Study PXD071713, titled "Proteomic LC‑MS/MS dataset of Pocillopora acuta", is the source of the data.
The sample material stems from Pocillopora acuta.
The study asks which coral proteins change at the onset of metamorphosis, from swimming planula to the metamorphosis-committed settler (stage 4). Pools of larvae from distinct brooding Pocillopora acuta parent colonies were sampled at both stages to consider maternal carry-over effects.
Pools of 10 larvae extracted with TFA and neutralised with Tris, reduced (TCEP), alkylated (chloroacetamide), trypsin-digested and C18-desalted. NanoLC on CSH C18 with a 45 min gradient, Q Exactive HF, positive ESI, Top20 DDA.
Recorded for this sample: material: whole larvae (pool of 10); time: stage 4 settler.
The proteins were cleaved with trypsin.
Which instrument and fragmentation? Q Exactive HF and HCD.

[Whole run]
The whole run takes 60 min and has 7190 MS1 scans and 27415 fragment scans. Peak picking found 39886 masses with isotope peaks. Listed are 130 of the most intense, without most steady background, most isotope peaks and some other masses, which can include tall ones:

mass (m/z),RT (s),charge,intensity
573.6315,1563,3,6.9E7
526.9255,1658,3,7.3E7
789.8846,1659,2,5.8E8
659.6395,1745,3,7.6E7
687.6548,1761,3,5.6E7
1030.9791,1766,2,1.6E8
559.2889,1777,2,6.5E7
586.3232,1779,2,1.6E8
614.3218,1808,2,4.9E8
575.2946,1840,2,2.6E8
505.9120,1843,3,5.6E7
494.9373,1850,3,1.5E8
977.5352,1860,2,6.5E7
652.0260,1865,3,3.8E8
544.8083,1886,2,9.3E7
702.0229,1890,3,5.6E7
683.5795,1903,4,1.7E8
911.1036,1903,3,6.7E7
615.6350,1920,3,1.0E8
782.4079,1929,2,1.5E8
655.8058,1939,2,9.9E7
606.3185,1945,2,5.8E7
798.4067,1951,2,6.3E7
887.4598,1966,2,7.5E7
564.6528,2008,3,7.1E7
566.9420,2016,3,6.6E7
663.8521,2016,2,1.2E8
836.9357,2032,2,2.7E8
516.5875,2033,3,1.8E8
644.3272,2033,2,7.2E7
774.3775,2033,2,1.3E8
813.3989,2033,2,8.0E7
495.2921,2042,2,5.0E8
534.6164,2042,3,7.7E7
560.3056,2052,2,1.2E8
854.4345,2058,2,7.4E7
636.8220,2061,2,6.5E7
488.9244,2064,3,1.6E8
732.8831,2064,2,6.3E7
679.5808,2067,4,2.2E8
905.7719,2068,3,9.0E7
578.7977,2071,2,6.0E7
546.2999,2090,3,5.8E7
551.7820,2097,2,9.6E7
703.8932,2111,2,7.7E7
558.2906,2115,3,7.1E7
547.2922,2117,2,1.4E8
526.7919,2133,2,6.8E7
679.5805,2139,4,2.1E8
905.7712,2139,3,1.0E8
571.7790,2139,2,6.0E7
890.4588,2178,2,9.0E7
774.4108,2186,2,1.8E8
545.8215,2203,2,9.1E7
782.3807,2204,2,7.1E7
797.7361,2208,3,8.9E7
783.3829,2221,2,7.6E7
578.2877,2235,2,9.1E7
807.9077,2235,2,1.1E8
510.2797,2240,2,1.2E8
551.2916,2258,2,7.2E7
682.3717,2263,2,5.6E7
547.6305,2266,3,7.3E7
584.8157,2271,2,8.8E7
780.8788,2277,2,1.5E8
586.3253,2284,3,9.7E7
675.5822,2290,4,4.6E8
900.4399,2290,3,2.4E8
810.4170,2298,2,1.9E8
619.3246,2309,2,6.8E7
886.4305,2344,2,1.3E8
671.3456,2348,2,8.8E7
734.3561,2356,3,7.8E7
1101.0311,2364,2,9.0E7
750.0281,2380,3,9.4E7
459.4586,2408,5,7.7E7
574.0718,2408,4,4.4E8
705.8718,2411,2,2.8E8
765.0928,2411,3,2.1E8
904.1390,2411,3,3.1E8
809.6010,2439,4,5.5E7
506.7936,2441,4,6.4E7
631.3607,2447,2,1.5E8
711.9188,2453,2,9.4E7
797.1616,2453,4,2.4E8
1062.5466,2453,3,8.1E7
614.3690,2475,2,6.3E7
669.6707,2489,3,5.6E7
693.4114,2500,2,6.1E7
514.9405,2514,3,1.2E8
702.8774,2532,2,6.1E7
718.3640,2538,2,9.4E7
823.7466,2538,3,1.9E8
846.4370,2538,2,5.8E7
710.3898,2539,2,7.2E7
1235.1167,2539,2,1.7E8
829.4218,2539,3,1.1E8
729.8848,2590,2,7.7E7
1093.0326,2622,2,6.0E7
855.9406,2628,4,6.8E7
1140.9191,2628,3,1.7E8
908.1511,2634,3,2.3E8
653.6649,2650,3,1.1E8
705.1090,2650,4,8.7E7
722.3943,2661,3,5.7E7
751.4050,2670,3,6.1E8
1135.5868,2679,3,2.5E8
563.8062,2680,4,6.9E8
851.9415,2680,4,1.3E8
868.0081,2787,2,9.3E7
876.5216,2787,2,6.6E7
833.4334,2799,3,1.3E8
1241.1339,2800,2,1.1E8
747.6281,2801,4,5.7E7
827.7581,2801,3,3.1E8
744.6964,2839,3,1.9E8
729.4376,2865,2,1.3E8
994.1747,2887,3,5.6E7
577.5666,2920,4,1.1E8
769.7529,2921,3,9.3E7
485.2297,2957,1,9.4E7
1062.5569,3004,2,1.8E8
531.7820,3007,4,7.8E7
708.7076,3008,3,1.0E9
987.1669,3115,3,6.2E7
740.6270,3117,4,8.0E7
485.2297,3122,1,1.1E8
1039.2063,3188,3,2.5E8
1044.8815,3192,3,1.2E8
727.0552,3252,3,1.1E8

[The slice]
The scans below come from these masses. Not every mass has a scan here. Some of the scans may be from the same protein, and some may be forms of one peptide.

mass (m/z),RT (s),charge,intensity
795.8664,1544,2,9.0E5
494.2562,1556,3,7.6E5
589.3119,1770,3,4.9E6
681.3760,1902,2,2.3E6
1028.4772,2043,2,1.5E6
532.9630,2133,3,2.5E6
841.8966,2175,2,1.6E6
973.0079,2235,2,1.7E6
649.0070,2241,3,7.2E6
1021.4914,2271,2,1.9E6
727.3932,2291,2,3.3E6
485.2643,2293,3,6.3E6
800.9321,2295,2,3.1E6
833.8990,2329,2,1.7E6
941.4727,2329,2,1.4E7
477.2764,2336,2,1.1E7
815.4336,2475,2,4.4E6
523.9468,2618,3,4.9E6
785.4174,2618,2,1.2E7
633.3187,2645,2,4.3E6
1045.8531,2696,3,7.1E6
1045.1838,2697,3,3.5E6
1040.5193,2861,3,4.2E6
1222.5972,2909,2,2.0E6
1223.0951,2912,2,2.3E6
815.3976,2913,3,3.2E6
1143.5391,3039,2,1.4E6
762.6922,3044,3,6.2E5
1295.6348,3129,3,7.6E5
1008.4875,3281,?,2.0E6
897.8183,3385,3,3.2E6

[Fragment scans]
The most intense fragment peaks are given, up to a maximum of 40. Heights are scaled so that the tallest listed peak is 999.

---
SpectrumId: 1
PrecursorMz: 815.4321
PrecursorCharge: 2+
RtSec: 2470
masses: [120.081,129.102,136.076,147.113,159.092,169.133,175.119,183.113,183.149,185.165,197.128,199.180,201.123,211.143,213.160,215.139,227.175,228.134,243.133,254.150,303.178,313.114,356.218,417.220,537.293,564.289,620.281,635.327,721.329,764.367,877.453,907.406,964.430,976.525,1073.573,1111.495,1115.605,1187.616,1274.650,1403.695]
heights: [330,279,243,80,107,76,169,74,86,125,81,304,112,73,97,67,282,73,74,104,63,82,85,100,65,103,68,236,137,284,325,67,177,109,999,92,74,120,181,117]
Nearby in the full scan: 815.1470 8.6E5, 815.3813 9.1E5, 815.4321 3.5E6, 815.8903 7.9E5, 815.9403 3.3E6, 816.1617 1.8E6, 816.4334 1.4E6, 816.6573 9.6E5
Peak identities: 120.081 is F immonium | 169.133 is PV-CO internal | 175.119 is y_1 | 185.165 is VL-CO internal | 197.128 is PV internal | 199.180 is a_2 | 213.160 is VL internal | 215.139 is LE-CO internal | 227.175 is b_2 | 243.133 is LE internal | 356.218 is b_3 | 417.220 is y_4 | 537.293 is y_10++ | 564.289 is y_5 | 635.327 is y_6 | 764.367 is y_7 | 877.453 is y_8 | 976.525 is y_9 | 1073.573 is y_10 | 1187.616 is y_11 | 1274.650 is y_12 | 1403.695 is y_13
Best match: LLESNPVLEAFGNAR
Estimated probability: 99%
From: Myosin motor domain-containing protein (pdam_00000399, A0A3M6UJ92, Pocillopora damicornis)

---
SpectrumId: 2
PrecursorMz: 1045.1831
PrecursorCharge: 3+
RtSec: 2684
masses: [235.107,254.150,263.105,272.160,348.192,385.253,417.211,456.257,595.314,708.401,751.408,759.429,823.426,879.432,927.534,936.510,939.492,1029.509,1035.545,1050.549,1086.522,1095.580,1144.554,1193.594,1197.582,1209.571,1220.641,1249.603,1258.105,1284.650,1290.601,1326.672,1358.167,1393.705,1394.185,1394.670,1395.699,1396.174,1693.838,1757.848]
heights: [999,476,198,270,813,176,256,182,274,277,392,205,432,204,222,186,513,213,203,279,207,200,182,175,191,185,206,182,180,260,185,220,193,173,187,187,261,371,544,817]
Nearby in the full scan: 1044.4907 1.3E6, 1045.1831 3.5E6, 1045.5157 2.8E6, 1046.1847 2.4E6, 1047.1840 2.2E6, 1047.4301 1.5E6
Peak identities: 235.107 is b_2 | 254.150 is LAS-H2O internal | 272.160 is LAS internal | 348.192 is b_3 | 595.314 is y_5 | 708.401 is y_6 | 759.429 is y_7-CH4SO | 823.426 is y_7 | 879.432 is y_15++ | 936.510 is y_8 | 1050.549 is y_9 | 1086.522 is y_19++ | 1193.594 is y_21++ | 1249.603 is y_22-NH3++ | 1258.105 is y_22++ | 1284.650 is y_11 | 1358.167 is y_24++ | 1393.705 is y_25++ | 1693.838 is y_15-CH4SO | 1757.848 is y_15
Best match: AYLASLETLDNGKPFNDSFNIDLSM(ox)TIK
Estimated probability: 90%
From: Aldehyde dehydrogenase domain-containing protein (pdam_00012855, A0A3M6UUA9, Pocillopora damicornis)

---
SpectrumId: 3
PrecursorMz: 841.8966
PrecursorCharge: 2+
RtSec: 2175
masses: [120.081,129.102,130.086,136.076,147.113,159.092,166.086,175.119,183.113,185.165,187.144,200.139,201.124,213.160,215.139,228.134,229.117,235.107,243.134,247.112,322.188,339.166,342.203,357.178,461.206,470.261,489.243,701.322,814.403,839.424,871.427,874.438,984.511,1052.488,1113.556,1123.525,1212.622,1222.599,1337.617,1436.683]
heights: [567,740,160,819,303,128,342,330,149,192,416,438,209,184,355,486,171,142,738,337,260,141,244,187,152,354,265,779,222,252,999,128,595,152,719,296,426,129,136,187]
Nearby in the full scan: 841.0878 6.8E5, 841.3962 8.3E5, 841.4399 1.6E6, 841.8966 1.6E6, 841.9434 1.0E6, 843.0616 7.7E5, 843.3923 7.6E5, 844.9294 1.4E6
Peak identities: 120.081 is F immonium | 175.119 is y_1 | 183.113 is b_2-CH4SO | 247.112 is b_2 | 322.188 is y_2 | 461.206 is b_4 | 1052.488 is y_8 | 1123.525 is y_9 | 1222.599 is y_10 | 1337.617 is y_11 | 1436.683 is y_12
Best match: VM(ox)VDVAENQLMDFR
Estimated probability: 99%
From: glutathione transferase (PMEA_00024157, A0AAU9XIM6, Pocillopora meandrina)

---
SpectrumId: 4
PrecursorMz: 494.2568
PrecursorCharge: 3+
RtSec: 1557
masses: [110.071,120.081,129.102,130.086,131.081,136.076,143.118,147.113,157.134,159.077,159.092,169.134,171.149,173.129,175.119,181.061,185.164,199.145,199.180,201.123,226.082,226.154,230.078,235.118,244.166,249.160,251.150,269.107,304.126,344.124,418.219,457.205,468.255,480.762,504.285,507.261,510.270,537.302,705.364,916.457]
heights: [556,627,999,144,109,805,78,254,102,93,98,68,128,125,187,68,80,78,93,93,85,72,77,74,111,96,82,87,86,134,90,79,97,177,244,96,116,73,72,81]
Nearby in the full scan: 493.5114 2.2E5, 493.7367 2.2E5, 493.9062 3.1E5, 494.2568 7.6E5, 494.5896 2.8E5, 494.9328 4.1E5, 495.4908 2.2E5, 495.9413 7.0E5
Peak identities: 129.102 is y_1-H2O | 130.086 is y_1-NH3 | 136.076 is Y immonium | 147.113 is y_1 | 226.082 is b_2-H2O | 480.762 is y_8++ | 504.285 is y_4 | 537.302 is y_9++
Best match: ENYLNDVKPM(ox)IK picked at isotope +1
Estimated probability: 85%
From: glutathione transferase (PMEA_00024157, A0AAU9XIM6, Pocillopora meandrina)

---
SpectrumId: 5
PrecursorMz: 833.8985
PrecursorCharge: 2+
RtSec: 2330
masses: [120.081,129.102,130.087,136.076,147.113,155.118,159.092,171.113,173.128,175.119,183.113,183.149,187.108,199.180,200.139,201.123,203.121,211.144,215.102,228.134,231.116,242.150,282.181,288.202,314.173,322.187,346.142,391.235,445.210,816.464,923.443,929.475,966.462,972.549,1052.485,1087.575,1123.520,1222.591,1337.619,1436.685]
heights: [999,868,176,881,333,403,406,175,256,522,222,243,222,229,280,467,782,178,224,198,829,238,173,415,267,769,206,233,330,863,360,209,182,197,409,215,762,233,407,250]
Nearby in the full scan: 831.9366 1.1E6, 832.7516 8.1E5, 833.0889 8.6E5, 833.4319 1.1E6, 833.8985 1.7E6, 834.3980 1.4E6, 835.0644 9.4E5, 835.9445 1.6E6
Relative to scan 3, the neutral mass is about 16.00 Da lighter. Recurring here: that scan's y_1, y_2, y_8, y_9, y_10, y_11 and y_12. Moved by the same mass: that scan's b_2 to 231.116, b_4 to 445.210.
Peak identities: 120.081 is F immonium | 171.113 is VA internal | 175.119 is y_1 | 187.108 is VD-CO internal | 203.121 is a_2 | 215.102 is VD internal | 231.116 is b_2 | 242.150 is QL internal | 314.173 is VDV internal | 322.187 is y_2 | 346.142 is MVD internal | 445.210 is b_4 | 923.443 is y_7 | 1052.485 is y_8 | 1123.520 is y_9 | 1222.591 is y_10 | 1337.619 is y_11 | 1436.685 is y_12
Best match: VMVDVAENQLMDFR
Estimated probability: 99%
From: glutathione transferase (PMEA_00024157, A0AAU9XIM6, Pocillopora meandrina)

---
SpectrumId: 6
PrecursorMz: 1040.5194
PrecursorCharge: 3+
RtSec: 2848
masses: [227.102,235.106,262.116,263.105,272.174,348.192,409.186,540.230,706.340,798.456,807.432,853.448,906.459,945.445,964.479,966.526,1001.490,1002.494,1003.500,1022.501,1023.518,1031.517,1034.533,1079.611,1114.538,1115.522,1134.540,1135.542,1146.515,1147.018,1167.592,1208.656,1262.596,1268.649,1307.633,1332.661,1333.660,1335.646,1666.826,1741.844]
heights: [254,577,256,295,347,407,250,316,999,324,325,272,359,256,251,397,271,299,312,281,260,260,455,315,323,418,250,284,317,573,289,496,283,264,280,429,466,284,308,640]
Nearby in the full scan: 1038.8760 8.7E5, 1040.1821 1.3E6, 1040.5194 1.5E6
Peak identities: 706.340 is y_6 | 853.448 is b_7 | 906.459 is y_8 | 966.526 is b_8 | 1079.611 is b_9 | 1208.656 is b_10 | 1307.633 is y_11
Best match: KGYEVLYLIEPVDEYC(cam)IQSLPEFEGK picked at isotope +1
Estimated probability: 85%
From: Histidine kinase/HSP90-like ATPase domain-containing protein (pdam_00012456, A0A3M6TBK7, Pocillopora damicornis)

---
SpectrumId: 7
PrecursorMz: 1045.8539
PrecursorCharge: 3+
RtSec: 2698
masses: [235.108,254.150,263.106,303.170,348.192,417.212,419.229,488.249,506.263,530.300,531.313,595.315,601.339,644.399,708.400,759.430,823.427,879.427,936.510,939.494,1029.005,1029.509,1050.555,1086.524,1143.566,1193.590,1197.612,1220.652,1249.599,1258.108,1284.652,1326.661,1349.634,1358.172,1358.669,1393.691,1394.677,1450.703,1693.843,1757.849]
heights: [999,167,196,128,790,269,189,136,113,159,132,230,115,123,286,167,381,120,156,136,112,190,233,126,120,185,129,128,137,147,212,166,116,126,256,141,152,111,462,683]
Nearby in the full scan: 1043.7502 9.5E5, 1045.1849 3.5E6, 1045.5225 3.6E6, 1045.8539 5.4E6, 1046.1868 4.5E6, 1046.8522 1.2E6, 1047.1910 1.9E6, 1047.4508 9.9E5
Peak identities: 235.108 is b_2 | 348.192 is b_3 | 419.229 is b_4 | 488.249 is b_5-H2O | 506.263 is b_5 | 531.313 is y_5-CH4SO | 595.315 is y_5 | 601.339 is b_6-H2O | 644.399 is y_6-CH4SO | 708.400 is y_6 | 759.430 is y_7-CH4SO | 823.427 is y_7 | 879.427 is y_15++ | 936.510 is y_8 | 1029.005 is y_18++ | 1029.509 is y_18++ iso1 | 1050.555 is y_9 | 1086.524 is y_19++ | 1193.590 is y_21++ | 1197.612 is y_10 | 1220.652 is y_11-CH4SO | 1249.599 is y_22-NH3++ | 1258.108 is y_22++ | 1284.652 is y_11 | 1358.172 is y_24++ | 1358.669 is y_24++ iso1 | 1393.691 is y_25++ | 1693.843 is y_15-CH4SO | 1757.849 is y_15
Best match: AYLASLETLDNGKPFNDSFNIDLSM(ox)TIK picked at isotope +2
Estimated probability: 99%
From: Aldehyde dehydrogenase domain-containing protein (pdam_00012855, A0A3M6UUA9, Pocillopora damicornis)

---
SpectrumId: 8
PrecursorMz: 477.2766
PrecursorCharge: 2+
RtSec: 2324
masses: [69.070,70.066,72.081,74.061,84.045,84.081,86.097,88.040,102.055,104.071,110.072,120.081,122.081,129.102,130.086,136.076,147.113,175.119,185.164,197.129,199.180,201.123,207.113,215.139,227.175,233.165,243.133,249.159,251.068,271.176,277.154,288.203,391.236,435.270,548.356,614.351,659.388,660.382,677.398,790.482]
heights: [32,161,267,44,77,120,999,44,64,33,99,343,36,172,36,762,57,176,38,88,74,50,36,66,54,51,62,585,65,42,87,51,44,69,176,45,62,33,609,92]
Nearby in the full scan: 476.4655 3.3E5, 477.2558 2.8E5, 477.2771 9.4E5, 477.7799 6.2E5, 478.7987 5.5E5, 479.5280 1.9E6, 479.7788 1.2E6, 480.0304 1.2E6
Peak identities: 84.045 is E-H2O immonium | 86.097 is L/I immonium | 102.055 is E immonium | 120.081 is F immonium | 136.076 is Y immonium | 175.119 is y_1 | 215.139 is IE-CO internal | 243.133 is IE internal | 249.159 is a_2 | 271.176 is y_2-NH3 | 277.154 is b_2 | 288.203 is y_2 | 435.270 is y_3 | 548.356 is y_4 | 659.388 is y_5-H2O | 677.398 is y_5 | 790.482 is y_6
Best match: YIELFLR
Estimated probability: 99%
From: RRM domain-containing protein (pdam_00004046, A0A3M6UC51, Pocillopora damicornis)

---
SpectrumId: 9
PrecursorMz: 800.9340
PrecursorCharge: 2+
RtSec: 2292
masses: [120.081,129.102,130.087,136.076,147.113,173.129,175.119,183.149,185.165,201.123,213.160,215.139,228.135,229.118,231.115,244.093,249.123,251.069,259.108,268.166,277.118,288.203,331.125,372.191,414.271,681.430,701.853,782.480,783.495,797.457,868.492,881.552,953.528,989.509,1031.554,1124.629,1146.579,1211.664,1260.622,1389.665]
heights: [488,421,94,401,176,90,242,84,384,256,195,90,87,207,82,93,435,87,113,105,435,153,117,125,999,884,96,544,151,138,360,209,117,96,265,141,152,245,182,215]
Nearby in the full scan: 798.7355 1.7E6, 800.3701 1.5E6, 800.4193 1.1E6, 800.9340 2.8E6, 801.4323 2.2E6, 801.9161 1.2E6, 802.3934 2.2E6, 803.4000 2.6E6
Peak identities: 120.081 is F immonium | 129.102 is y_1-H2O | 130.087 is y_1-NH3 | 147.113 is y_1 | 173.129 is LS-CO internal | 201.123 is LS internal | 228.135 is QV internal | 244.093 is DQ internal | 249.123 is a_2 | 259.108 is b_2-H2O | 268.166 is PGL internal | 277.118 is b_2 | 331.125 is SDQ internal | 372.191 is b_3-H2O | 414.271 is y_4 | 681.430 is y_7 | 782.480 is y_8 | 881.552 is y_9 | 1124.629 is y_11 | 1211.664 is y_12
Best match: EFLSDQVTPGLPGLK
Estimated probability: 99%
From: NADH dehydrogenase [ubiquinone] 1 alpha subcomplex subunit 9, mitochondrial (pdam_00014986, A0A3M6T5C8, Pocillopora damicornis)

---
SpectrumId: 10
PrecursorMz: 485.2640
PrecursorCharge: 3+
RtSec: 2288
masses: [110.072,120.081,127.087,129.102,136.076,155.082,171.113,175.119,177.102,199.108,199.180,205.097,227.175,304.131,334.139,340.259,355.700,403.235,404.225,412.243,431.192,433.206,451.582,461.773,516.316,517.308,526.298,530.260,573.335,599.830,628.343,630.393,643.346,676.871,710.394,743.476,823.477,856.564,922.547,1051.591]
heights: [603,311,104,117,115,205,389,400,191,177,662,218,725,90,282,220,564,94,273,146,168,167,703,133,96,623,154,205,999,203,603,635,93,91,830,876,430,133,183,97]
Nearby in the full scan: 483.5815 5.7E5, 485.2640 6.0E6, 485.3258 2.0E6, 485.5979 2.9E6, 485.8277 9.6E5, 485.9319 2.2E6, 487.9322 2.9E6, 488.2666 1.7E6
Peak identities: 110.072 is H immonium | 120.081 is F immonium | 127.087 is PG-CO internal | 155.082 is PG internal | 171.113 is a_2 | 175.119 is y_1 | 177.102 is GF-CO internal | 199.108 is b_2 | 199.180 is LL-CO internal | 205.097 is GF internal | 227.175 is LL internal | 334.139 is GFE internal | 355.700 is y_6++ | 412.243 is y_7++ | 431.192 is PGFE internal | 433.206 is GFEV internal | 451.582 is y_12+++ | 461.773 is y_8++ | 516.316 is y_4 | 526.298 is y_9++ | 530.260 is PGFEV internal | 573.335 is y_5 | 599.830 is y_10++ | 628.343 is y_11++ | 643.346 is PGFEVI internal | 676.871 is y_12++ | 710.394 is y_6 | 823.477 is y_7 | 922.547 is y_8 | 1051.591 is y_9
Best match: TPGFEVIHGLLDR
Estimated probability: 99%
From: Phenylalanine--tRNA ligase beta subunit (pdam_00013510, A0A3M6TJC0, Pocillopora damicornis)

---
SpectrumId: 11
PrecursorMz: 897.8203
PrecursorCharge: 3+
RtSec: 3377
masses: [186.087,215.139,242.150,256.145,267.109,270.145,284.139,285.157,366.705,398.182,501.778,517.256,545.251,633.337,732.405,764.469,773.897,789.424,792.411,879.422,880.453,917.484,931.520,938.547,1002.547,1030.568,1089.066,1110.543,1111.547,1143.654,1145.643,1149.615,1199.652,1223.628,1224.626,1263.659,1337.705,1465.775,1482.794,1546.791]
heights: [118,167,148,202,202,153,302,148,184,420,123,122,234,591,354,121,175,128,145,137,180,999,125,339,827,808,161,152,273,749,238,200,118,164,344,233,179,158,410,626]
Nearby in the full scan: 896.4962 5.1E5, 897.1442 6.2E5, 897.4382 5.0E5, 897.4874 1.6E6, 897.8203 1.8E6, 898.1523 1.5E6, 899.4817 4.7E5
Peak identities: 186.087 is GQ internal | 242.150 is QI internal | 256.145 is PW-CO internal | 267.109 is b_2 | 284.139 is PW internal | 285.157 is VGQ internal | 366.705 is b_7++ | 398.182 is PWN internal | 501.778 is y_8++ | 545.251 is PWNF internal | 633.337 is b_6 | 732.405 is b_7 | 773.897 is y_12++ | 789.424 is b_8 | 792.411 is y_6 | 917.484 is b_9 | 938.547 is y_8-CH4SO | 1002.547 is y_8 | 1030.568 is b_10 | 1143.654 is b_11 | 1149.615 is y_9 | 1199.652 is y_10-CH4SO | 1263.659 is y_10 | 1482.794 is y_12-CH4SO | 1546.791 is y_12
Best match: HEPVGIVGQIIPWNFPLLM(ox)QAWK picked at isotope +2
Estimated probability: 95%
From: Aldehyde dehydrogenase domain-containing protein (pdam_00012855, A0A3M6UUA9, Pocillopora damicornis)

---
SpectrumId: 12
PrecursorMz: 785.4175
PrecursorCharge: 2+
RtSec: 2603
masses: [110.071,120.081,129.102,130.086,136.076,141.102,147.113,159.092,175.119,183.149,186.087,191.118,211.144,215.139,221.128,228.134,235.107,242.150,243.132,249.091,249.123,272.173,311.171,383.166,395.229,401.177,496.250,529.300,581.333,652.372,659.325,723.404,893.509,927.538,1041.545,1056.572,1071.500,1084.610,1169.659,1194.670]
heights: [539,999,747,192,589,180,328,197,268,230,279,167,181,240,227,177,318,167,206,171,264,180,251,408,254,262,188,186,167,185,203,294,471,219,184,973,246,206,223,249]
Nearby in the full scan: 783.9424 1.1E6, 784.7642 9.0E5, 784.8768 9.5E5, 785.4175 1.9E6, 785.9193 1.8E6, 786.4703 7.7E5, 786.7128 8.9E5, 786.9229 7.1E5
Peak identities: 120.081 is F immonium | 129.102 is y_1-H2O | 130.086 is y_1-NH3 | 136.076 is Y immonium | 147.113 is y_1 | 186.087 is b_2 | 215.139 is TI internal | 221.128 is FT-CO internal | 242.150 is GLA internal | 249.123 is FT internal | 383.166 is b_4-H2O | 395.229 is y_3 | 401.177 is b_4 | 496.250 is b_5-H2O | 581.333 is y_5 | 652.372 is y_6 | 723.404 is y_7 | 893.509 is y_9 | 1056.572 is y_10 | 1169.659 is y_11
Best match: ANNTIYGLAASVFTK
Estimated probability: 99%
From: Aldehyde dehydrogenase domain-containing protein (pdam_00012855, A0A3M6UUA9, Pocillopora damicornis)

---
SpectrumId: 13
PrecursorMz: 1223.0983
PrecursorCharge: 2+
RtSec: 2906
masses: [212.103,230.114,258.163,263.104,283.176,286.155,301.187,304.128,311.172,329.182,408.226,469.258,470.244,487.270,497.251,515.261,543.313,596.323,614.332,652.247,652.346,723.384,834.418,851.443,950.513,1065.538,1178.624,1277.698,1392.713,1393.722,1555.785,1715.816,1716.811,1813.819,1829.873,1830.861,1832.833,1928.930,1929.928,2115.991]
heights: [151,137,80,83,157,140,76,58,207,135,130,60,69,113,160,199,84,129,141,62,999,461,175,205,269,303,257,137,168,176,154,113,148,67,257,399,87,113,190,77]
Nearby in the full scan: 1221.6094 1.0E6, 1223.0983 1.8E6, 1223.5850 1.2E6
Peak identities: 212.103 is b_3-H2O | 230.114 is b_3 | 258.163 is VW-CO internal | 286.155 is VW internal | 301.187 is a_4 | 311.172 is b_4-H2O | 329.182 is b_4 | 408.226 is y_4 | 487.270 is a_5 | 497.251 is b_5-H2O | 515.261 is b_5 | 596.323 is b_6-H2O | 614.332 is b_6 | 652.346 is y_6 | 723.384 is y_7 | 834.418 is y_8-NH3 | 851.443 is y_8 | 950.513 is y_9 | 1065.538 is y_10 | 1178.624 is y_11 | 1277.698 is y_12 | 1392.713 is y_13 | 1393.722 is y_13 iso1 | 1555.785 is y_14 | 1715.816 is y_15 | 1716.811 is y_15 iso1 | 1829.873 is y_16 | 1830.861 is y_16 iso1 | 1928.930 is y_17 | 1929.928 is y_17 iso1
Best match: AGTVWVNC(cam)YDVLDVQAPFGGFK picked at isotope +2
Estimated probability: 85%
Lower-ranked matches: AGTVWVN(deam)C(cam)YDVLDVQAPFGGFK picked at isotope +1 (15%)
The extra dalton could be deamidation or an isotope peak.
From: Aldehyde dehydrogenase domain-containing protein (pdam_00012855, A0A3M6UUA9, Pocillopora damicornis)

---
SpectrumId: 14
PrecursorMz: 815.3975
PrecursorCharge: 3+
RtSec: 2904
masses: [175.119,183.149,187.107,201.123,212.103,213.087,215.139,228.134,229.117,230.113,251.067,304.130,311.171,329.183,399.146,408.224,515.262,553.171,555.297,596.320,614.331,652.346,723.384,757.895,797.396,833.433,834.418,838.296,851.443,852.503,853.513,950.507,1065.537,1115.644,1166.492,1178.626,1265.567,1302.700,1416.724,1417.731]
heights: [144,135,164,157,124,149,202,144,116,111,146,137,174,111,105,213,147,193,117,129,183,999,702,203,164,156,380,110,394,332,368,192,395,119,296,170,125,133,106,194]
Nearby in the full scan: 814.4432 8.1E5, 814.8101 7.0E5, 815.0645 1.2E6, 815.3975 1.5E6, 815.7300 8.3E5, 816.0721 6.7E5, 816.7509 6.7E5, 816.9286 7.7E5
Peak identities: 201.123 is TV internal | 212.103 is b_3-H2O | 228.134 is VQ internal | 229.117 is LD internal | 230.113 is b_3 | 311.171 is b_4-H2O | 329.183 is b_4 | 408.224 is y_4 | 515.262 is b_5 | 553.171 is NC(cam)YD internal | 555.297 is y_5 | 596.320 is b_6-H2O | 614.331 is b_6 | 652.346 is y_6 | 723.384 is y_7 | 834.418 is y_8-NH3 | 851.443 is y_8 | 950.507 is y_9 | 1065.537 is y_10 | 1166.492 is b_10 | 1178.626 is y_11 | 1265.567 is b_11
Best match: AGTVWVNC(cam)YDVLDVQAPFGGFK picked at isotope +1
Estimated probability: 99%
From: Aldehyde dehydrogenase domain-containing protein (pdam_00012855, A0A3M6UUA9, Pocillopora damicornis)

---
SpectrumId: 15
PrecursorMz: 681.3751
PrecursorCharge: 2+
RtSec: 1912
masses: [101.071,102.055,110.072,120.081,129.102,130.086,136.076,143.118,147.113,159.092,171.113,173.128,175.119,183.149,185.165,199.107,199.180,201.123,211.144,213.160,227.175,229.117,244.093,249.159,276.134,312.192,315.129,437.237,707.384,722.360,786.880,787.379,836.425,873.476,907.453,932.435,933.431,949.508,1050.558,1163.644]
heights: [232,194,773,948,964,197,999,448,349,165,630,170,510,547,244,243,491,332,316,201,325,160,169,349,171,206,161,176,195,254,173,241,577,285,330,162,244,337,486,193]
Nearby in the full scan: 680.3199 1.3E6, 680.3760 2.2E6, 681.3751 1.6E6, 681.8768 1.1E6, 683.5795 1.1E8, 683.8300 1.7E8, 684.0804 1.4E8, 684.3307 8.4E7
Peak identities: 101.071 is Q immonium | 102.055 is E immonium | 136.076 is Y immonium | 171.113 is a_2 | 175.119 is y_1 | 199.107 is b_2 | 312.192 is b_3 | 707.384 is y_6 | 836.425 is y_7 | 949.508 is y_8 | 1050.558 is y_9 | 1163.644 is y_10
Best match: TPLTIEQAVYAR
Estimated probability: 99%
From: Myosin motor domain-containing protein (pdam_00000399, A0A3M6UJ92, Pocillopora damicornis)

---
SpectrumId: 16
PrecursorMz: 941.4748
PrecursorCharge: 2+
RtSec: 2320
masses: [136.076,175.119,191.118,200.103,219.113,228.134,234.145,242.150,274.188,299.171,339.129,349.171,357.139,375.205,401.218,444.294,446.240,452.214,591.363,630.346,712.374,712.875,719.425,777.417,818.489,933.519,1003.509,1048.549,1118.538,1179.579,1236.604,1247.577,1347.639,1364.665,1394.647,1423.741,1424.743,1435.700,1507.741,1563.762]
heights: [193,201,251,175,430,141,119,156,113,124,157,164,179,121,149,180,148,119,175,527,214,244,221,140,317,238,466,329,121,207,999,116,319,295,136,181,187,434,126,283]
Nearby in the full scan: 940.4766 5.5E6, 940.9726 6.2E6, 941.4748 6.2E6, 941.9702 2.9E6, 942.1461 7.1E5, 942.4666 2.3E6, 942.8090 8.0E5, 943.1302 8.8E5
Peak identities: nothing assigned
Best match: no confident match
Several fragments fit a peptide of similar m/z: QSGTLFEDPEFPAIDSK (2+, m/z 940.95): 234.145 is y_2 | 349.171 is y_3 | 630.346 is y_6 | 777.417 is y_7 | 1003.509 is y_9 | 1118.538 is y_10 | 1247.577 is y_11 | 1394.647 is y_12 | 1507.741 is y_13

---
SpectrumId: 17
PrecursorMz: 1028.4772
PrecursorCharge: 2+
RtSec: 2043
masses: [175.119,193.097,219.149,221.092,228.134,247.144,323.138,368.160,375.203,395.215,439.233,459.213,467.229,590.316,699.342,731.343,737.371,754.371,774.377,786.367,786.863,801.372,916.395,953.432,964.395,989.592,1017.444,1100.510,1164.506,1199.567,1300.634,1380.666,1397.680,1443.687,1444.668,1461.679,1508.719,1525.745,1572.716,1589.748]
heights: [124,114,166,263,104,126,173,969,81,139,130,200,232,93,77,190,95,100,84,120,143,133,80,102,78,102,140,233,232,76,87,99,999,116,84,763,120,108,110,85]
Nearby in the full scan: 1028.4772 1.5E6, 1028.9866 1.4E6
Peak identities: 175.119 is y_1 | 193.097 is a_2 | 219.149 is FV-CO internal | 221.092 is b_2 | 228.134 is VQ internal | 247.144 is FV internal | 368.160 is b_3 | 375.203 is FVQ internal | 395.215 is y_3-CH4SO | 439.233 is a_4 | 459.213 is y_3 | 467.229 is b_4 | 699.342 is y_12-CH4SO++ | 731.343 is y_12++ | 737.371 is y_6-CH4SO | 786.367 is y_13-H2O++ | 786.863 is y_13-NH3++ | 801.372 is y_6 | 916.395 is y_7 | 1017.444 is y_8 | 1100.510 is y_9-CH4SO | 1164.506 is y_9 | 1300.634 is y_11-CH4SO | 1397.680 is y_12-CH4SO | 1461.679 is y_12 | 1525.745 is y_13-CH4SO | 1572.716 is y_13-NH3 | 1589.748 is y_13
Best match: GYFVQPTVFTDVQDHM(ox)R
Estimated probability: 90%
From: Aldehyde dehydrogenase domain-containing protein (pdam_00012855, A0A3M6UUA9, Pocillopora damicornis)

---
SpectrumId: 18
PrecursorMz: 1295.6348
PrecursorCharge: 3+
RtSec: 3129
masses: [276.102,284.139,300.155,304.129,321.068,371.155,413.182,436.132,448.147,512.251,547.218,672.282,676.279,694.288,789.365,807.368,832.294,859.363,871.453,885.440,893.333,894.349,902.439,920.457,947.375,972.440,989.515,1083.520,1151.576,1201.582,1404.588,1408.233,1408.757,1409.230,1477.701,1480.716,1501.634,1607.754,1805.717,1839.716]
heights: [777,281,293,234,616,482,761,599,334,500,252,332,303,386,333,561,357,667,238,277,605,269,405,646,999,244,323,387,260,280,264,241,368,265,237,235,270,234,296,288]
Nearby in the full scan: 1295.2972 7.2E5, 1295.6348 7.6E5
Peak identities: nothing assigned
Best match: not identified

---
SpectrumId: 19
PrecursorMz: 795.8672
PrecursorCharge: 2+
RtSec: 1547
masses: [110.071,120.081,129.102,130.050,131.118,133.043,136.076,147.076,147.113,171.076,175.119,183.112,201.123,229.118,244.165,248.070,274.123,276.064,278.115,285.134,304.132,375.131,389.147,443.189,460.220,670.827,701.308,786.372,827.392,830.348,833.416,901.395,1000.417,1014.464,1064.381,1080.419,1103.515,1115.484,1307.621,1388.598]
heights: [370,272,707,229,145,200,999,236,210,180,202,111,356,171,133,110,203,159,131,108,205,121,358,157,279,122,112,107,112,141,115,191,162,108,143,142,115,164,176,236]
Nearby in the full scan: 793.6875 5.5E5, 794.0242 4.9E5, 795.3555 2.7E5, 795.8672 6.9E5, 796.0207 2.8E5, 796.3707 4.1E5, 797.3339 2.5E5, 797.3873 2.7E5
Peak identities: 133.043 is C(cam) immonium | 274.123 is b_2 | 389.147 is b_3 | 1014.464 is y_10-H2O | 1103.515 is y_11 | 1388.598 is b_13
Best match: IC(cam)DVAEGDKADVDIA
Estimated probability: 75%
From: Aldehyde dehydrogenase domain-containing protein (pdam_00012855, A0A3M6UUA9, Pocillopora damicornis), if the peptide is right

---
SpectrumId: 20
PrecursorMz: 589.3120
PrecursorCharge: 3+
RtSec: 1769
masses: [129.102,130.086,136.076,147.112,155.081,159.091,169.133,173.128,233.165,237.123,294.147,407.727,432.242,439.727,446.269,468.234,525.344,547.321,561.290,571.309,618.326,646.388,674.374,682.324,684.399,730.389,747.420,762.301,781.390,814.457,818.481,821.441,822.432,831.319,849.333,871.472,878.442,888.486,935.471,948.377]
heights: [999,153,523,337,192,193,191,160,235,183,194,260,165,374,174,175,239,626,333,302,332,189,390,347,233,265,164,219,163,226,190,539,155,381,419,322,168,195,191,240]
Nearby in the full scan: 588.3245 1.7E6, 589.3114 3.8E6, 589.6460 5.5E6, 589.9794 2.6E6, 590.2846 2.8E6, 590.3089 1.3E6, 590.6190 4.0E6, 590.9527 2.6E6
Peak identities: 129.102 is y_1-H2O | 130.086 is y_1-NH3 | 147.112 is y_1 | 294.147 is y_2 | 407.727 is b_7-NH3++ | 439.727 is y_7++ | 468.234 is y_8++ | 571.309 is b_5 | 618.326 is y_5-CH4SO | 682.324 is y_5 | 684.399 is b_6 | 781.390 is y_6 | 871.472 is y_8-CH4SO | 878.442 is y_7 | 888.486 is b_8 | 935.471 is y_8
Best match: IAKEEIFGPVM(ox)QIM(ox)K
Estimated probability: 99%
From: Aldehyde dehydrogenase domain-containing protein (pdam_00012855, A0A3M6UUA9, Pocillopora damicornis)
Further peaks fit a co-eluting peptide: M(ox)REVDDSVFIEVEGK (3+, m/z 590.29): 432.242 is y_4 | 561.290 is y_5 | 674.374 is y_6 | 762.301 is b_6 | 821.441 is y_7 | 849.333 is b_7

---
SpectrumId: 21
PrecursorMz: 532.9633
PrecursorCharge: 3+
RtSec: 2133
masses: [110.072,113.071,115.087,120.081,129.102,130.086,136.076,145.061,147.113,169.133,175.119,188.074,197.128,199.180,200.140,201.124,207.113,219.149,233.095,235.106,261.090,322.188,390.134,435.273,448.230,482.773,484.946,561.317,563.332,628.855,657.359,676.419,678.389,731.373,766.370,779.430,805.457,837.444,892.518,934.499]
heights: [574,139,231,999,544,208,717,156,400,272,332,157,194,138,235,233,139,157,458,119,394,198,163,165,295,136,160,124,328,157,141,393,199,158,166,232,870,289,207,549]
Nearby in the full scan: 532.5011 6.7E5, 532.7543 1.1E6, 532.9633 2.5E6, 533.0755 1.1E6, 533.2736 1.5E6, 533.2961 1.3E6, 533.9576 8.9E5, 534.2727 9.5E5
Peak identities: 110.072 is H immonium | 129.102 is y_1-H2O | 130.086 is y_1-NH3 | 136.076 is Y immonium | 145.061 is b_2 | 147.113 is y_1 | 448.230 is PVGGH internal | 484.946 is y_13+++ | 561.317 is PVGGHI internal | 628.855 is y_11++ | 678.389 is y_12++ | 779.430 is y_6 | 892.518 is y_7
Best match: GSPVGGHIINYLLEK
Estimated probability: 90%
From: Myosin motor domain-containing protein (pdam_00000399, A0A3M6UJ92, Pocillopora damicornis)
Further peaks fit a co-eluting peptide: MEELQLFR (2+, m/z 533.27): 175.119 is y_1 | 261.090 is b_2 | 322.188 is y_2 | 390.134 is b_3 | 435.273 is y_3 | 563.332 is y_4 | 676.419 is y_5 | 805.457 is y_6 | 934.499 is y_7

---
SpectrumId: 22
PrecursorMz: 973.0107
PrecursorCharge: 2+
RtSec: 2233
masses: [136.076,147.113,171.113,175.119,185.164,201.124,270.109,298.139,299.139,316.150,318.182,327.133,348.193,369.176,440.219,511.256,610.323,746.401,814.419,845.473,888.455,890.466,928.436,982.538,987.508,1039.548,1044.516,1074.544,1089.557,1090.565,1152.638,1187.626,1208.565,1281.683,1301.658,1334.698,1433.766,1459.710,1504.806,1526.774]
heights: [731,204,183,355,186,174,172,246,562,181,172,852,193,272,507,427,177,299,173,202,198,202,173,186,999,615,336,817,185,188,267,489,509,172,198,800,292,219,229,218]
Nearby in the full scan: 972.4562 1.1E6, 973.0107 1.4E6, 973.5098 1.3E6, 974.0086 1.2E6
Peak identities: 171.113 is b_2 | 175.119 is y_1 | 318.182 is b_3 | 746.401 is y_7 | 814.419 is y_16++ | 845.473 is y_8 | 888.455 is b_9-H2O | 982.538 is y_9 | 1039.548 is y_10 | 1152.638 is y_11 | 1281.683 is y_12 | 1526.774 is y_15
Best match: VAFTGSTEIGHVIMQAAGR
Estimated probability: 90%
From: Aldehyde dehydrogenase domain-containing protein (pdam_00012855, A0A3M6UUA9, Pocillopora damicornis)
Further peaks fit a co-eluting peptide: YYIAVFLSPAQSDDKVK (2+, m/z 972.51): 147.113 is y_1 | 327.133 is b_2 | 440.219 is b_3 | 511.256 is b_4 | 610.323 is b_5 | 890.466 is y_8 | 987.508 is y_9 | 1074.544 is y_10 | 1187.626 is y_11 | 1334.698 is y_12 | 1433.766 is y_13 | 1504.806 is y_14

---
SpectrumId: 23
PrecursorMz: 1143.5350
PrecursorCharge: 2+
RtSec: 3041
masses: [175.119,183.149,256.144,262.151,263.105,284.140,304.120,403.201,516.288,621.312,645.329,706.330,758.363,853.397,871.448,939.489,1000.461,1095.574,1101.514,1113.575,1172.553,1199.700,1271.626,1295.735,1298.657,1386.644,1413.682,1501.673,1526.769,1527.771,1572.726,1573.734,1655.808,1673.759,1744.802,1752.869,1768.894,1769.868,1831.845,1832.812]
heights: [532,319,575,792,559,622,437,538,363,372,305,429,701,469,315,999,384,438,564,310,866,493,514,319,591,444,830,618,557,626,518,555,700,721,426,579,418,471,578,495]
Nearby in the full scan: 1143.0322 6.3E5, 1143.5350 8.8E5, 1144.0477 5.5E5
Peak identities: 175.119 is y_1 | 706.330 is y_6 | 853.397 is y_7 | 1000.461 is y_8 | 1101.514 is y_9 | 1172.553 is y_10 | 1271.626 is y_11 | 1386.644 is y_12 | 1501.673 is y_13 | 1572.726 is y_14 | 1573.734 is y_14 iso1 | 1673.759 is y_15 | 1744.802 is y_16 | 1831.845 is y_17
Best match: GLPWSATADDVATFFSGC(cam)NIR picked at isotope +1
Estimated probability: 99%
From: RRM domain-containing protein (pdam_00004046, A0A3M6UC51, Pocillopora damicornis)

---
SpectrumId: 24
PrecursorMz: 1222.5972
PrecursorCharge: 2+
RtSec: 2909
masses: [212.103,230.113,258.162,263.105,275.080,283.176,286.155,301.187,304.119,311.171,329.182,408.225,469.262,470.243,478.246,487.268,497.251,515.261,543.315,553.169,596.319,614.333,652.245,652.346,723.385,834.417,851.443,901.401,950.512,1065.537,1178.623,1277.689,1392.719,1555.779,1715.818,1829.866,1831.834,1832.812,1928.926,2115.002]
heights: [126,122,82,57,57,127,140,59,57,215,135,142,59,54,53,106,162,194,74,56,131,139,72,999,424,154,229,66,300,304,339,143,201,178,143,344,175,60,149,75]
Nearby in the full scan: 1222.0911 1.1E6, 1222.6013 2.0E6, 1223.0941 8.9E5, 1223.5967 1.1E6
Peak identities: 212.103 is b_3-H2O | 230.113 is b_3 | 258.162 is VW-CO internal | 275.080 is NC(cam) internal | 286.155 is VW internal | 301.187 is a_4 | 311.171 is b_4-H2O | 329.182 is b_4 | 408.225 is y_4 | 487.268 is a_5 | 497.251 is b_5-H2O | 515.261 is b_5 | 553.169 is NC(cam)YD internal | 596.319 is b_6-H2O | 614.333 is b_6 | 652.346 is y_6 | 723.385 is y_7 | 834.417 is y_8-NH3 | 851.443 is y_8 | 950.512 is y_9 | 1065.537 is y_10 | 1178.623 is y_11 | 1277.689 is y_12 | 1392.719 is y_13 | 1555.779 is y_14 | 1715.818 is y_15 | 1829.866 is y_16 | 1928.926 is y_17 | 2115.002 is y_18
Best match: AGTVWVNC(cam)YDVLDVQAPFGGFK picked at isotope +1
Estimated probability: 99%
From: Aldehyde dehydrogenase domain-containing protein (pdam_00012855, A0A3M6UUA9, Pocillopora damicornis)

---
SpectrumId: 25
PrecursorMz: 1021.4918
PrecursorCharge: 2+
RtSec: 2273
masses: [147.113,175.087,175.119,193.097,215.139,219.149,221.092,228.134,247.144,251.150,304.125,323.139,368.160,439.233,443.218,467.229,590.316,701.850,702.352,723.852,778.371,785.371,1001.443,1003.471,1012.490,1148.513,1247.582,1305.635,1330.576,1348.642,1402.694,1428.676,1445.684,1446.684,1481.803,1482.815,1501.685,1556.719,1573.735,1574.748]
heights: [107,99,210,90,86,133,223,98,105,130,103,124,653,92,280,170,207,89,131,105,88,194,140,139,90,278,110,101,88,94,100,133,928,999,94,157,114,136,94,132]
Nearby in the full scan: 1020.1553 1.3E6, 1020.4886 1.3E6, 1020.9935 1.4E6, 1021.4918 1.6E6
Peak identities: 175.119 is y_1 | 193.097 is a_2 | 219.149 is FV-CO internal | 221.092 is b_2 | 228.134 is VQ internal | 247.144 is FV internal | 368.160 is b_3 | 439.233 is a_4 | 443.218 is y_3 | 467.229 is b_4 | 778.371 is y_13-H2O++ | 785.371 is y_6 | 1001.443 is y_8 | 1148.513 is y_9 | 1247.582 is y_10 | 1445.684 is y_12 | 1446.684 is y_12 iso1 | 1556.719 is y_13-NH3 | 1573.735 is y_13 | 1574.748 is y_13 iso1
Best match: GYFVQPTVFTDVQDHMR picked at isotope +2
Estimated probability: 99%
From: Aldehyde dehydrogenase domain-containing protein (pdam_00012855, A0A3M6UUA9, Pocillopora damicornis)

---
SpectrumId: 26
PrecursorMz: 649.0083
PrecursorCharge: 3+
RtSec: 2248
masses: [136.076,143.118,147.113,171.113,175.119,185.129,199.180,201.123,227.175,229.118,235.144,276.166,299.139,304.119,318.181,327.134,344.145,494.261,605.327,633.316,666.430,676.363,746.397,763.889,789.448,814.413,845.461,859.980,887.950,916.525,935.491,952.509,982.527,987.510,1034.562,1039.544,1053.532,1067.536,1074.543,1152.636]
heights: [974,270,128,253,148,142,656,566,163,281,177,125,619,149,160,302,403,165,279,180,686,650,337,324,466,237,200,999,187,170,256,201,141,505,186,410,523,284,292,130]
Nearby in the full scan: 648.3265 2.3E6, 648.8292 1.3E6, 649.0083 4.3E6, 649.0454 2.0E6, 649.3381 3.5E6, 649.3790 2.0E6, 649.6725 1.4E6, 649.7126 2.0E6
The same neutral mass as scan 22, at another charge and at about the same time. The peaks in common include that scan's b_3, y_1, y_7, y_8, y_9, y_10, y_11 and y_16++.
Peak identities: 143.118 is a_2 | 171.113 is b_2 | 175.119 is y_1 | 318.181 is b_3 | 633.316 is y_6 | 746.397 is y_7 | 763.889 is y_15++ | 814.413 is y_16++ | 845.461 is y_8 | 887.950 is y_17++ | 982.527 is y_9 | 1039.544 is y_10 | 1152.636 is y_11
Best match: VAFTGSTEIGHVIMQAAGR
Estimated probability: 90%
From: Aldehyde dehydrogenase domain-containing protein (pdam_00012855, A0A3M6UUA9, Pocillopora damicornis)

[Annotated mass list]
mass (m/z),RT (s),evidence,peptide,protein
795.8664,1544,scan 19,IC(cam)DVAEGDKADVDIA (uncertain),"Aldehyde dehydrogenase domain-containing protein (A0A3M6UUA9), if the peptide is right"
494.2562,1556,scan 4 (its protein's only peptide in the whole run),ENYLNDVKPM(ox)IK picked at isotope +1,glutathione transferase (A0AAU9XIM6) (rests on one peptide)
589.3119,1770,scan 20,IAKEEIFGPVM(ox)QIM(ox)K,Aldehyde dehydrogenase domain-containing protein (A0A3M6UUA9)
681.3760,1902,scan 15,TPLTIEQAVYAR,Myosin motor domain-containing protein (A0A3M6UJ92)
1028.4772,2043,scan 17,GYFVQPTVFTDVQDHM(ox)R,Aldehyde dehydrogenase domain-containing protein (A0A3M6UUA9)
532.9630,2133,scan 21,GSPVGGHIINYLLEK,Myosin motor domain-containing protein (A0A3M6UJ92)
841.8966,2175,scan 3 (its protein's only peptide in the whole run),VM(ox)VDVAENQLMDFR,glutathione transferase (A0AAU9XIM6) (rests on one peptide)
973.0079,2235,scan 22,VAFTGSTEIGHVIMQAAGR,Aldehyde dehydrogenase domain-containing protein (A0A3M6UUA9)
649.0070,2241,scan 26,VAFTGSTEIGHVIMQAAGR,Aldehyde dehydrogenase domain-containing protein (A0A3M6UUA9)
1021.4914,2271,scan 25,GYFVQPTVFTDVQDHMR picked at isotope +2,Aldehyde dehydrogenase domain-containing protein (A0A3M6UUA9)
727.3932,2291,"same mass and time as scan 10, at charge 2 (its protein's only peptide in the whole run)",TPGFEVIHGLLDR,Phenylalanine--tRNA ligase beta subunit (A0A3M6TJC0) (rests on one peptide)
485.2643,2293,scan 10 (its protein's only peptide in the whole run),TPGFEVIHGLLDR,Phenylalanine--tRNA ligase beta subunit (A0A3M6TJC0) (rests on one peptide)
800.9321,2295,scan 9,EFLSDQVTPGLPGLK,"NADH dehydrogenase [ubiquinone] 1 alpha subcomplex subunit 9, mitochondrial (A0A3M6T5C8)"
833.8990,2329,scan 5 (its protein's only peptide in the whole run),VMVDVAENQLMDFR,glutathione transferase (A0AAU9XIM6) (rests on one peptide)
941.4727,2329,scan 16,no label,-
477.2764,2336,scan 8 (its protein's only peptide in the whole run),YIELFLR,RRM domain-containing protein (A0A3M6UC51) (rests on one peptide)
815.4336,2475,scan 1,LLESNPVLEAFGNAR,Myosin motor domain-containing protein (A0A3M6UJ92)
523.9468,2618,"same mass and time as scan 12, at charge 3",ANNTIYGLAASVFTK,Aldehyde dehydrogenase domain-containing protein (A0A3M6UUA9)
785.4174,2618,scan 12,ANNTIYGLAASVFTK,Aldehyde dehydrogenase domain-containing protein (A0A3M6UUA9)
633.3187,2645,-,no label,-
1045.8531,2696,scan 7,AYLASLETLDNGKPFNDSFNIDLSM(ox)TIK picked at isotope +2,Aldehyde dehydrogenase domain-containing protein (A0A3M6UUA9)
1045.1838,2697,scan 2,AYLASLETLDNGKPFNDSFNIDLSM(ox)TIK,Aldehyde dehydrogenase domain-containing protein (A0A3M6UUA9)
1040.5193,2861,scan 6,KGYEVLYLIEPVDEYC(cam)IQSLPEFEGK picked at isotope +1,Histidine kinase/HSP90-like ATPase domain-containing protein (A0A3M6TBK7)
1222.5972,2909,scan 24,AGTVWVNC(cam)YDVLDVQAPFGGFK picked at isotope +1,Aldehyde dehydrogenase domain-containing protein (A0A3M6UUA9)
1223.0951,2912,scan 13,AGTVWVNC(cam)YDVLDVQAPFGGFK picked at isotope +2,Aldehyde dehydrogenase domain-containing protein (A0A3M6UUA9)
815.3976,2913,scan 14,AGTVWVNC(cam)YDVLDVQAPFGGFK picked at isotope +1,Aldehyde dehydrogenase domain-containing protein (A0A3M6UUA9)
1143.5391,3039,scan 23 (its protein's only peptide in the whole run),GLPWSATADDVATFFSGC(cam)NIR picked at isotope +1,RRM domain-containing protein (A0A3M6UC51) (rests on one peptide)
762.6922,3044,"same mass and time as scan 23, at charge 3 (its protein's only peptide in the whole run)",GLPWSATADDVATFFSGC(cam)NIR picked at isotope +1,RRM domain-containing protein (A0A3M6UC51) (rests on one peptide)
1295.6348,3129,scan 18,no label,-
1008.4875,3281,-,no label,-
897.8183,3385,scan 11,HEPVGIVGQIIPWNFPLLM(ox)QAWK picked at isotope +2,Aldehyde dehydrogenase domain-containing protein (A0A3M6UUA9)

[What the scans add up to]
- Scans 1, 15 and 21: 3 peptides of Myosin motor domain-containing protein (pdam_00000399, A0A3M6UJ92, Pocillopora damicornis). These scans cover residues 139-153, 175-189 and 334-345 of its 1055 residues.
- Scans 2, 7, 11, 12, 13, 14, 17, 20, 22, 24, 25 and 26: 7 peptides of Aldehyde dehydrogenase domain-containing protein (pdam_00012855, A0A3M6UUA9, Pocillopora damicornis). These scans cover residues 127-154, 183-205, 268-286, 405-436, 447-461 and 475-496 of its 531 residues. Scan 19 may belong here too.
- Scans 3, 4 and 5: 2 peptides of glutathione transferase (PMEA_00024157, A0AAU9XIM6, Pocillopora meandrina). These scans cover residues 120-133 and 150-161 of its 246 residues.
- Scans 8 and 23: 2 peptides of RRM domain-containing protein (pdam_00004046, A0A3M6UC51, Pocillopora damicornis). These scans cover residues 30-50 and 376-382 of its 643 residues.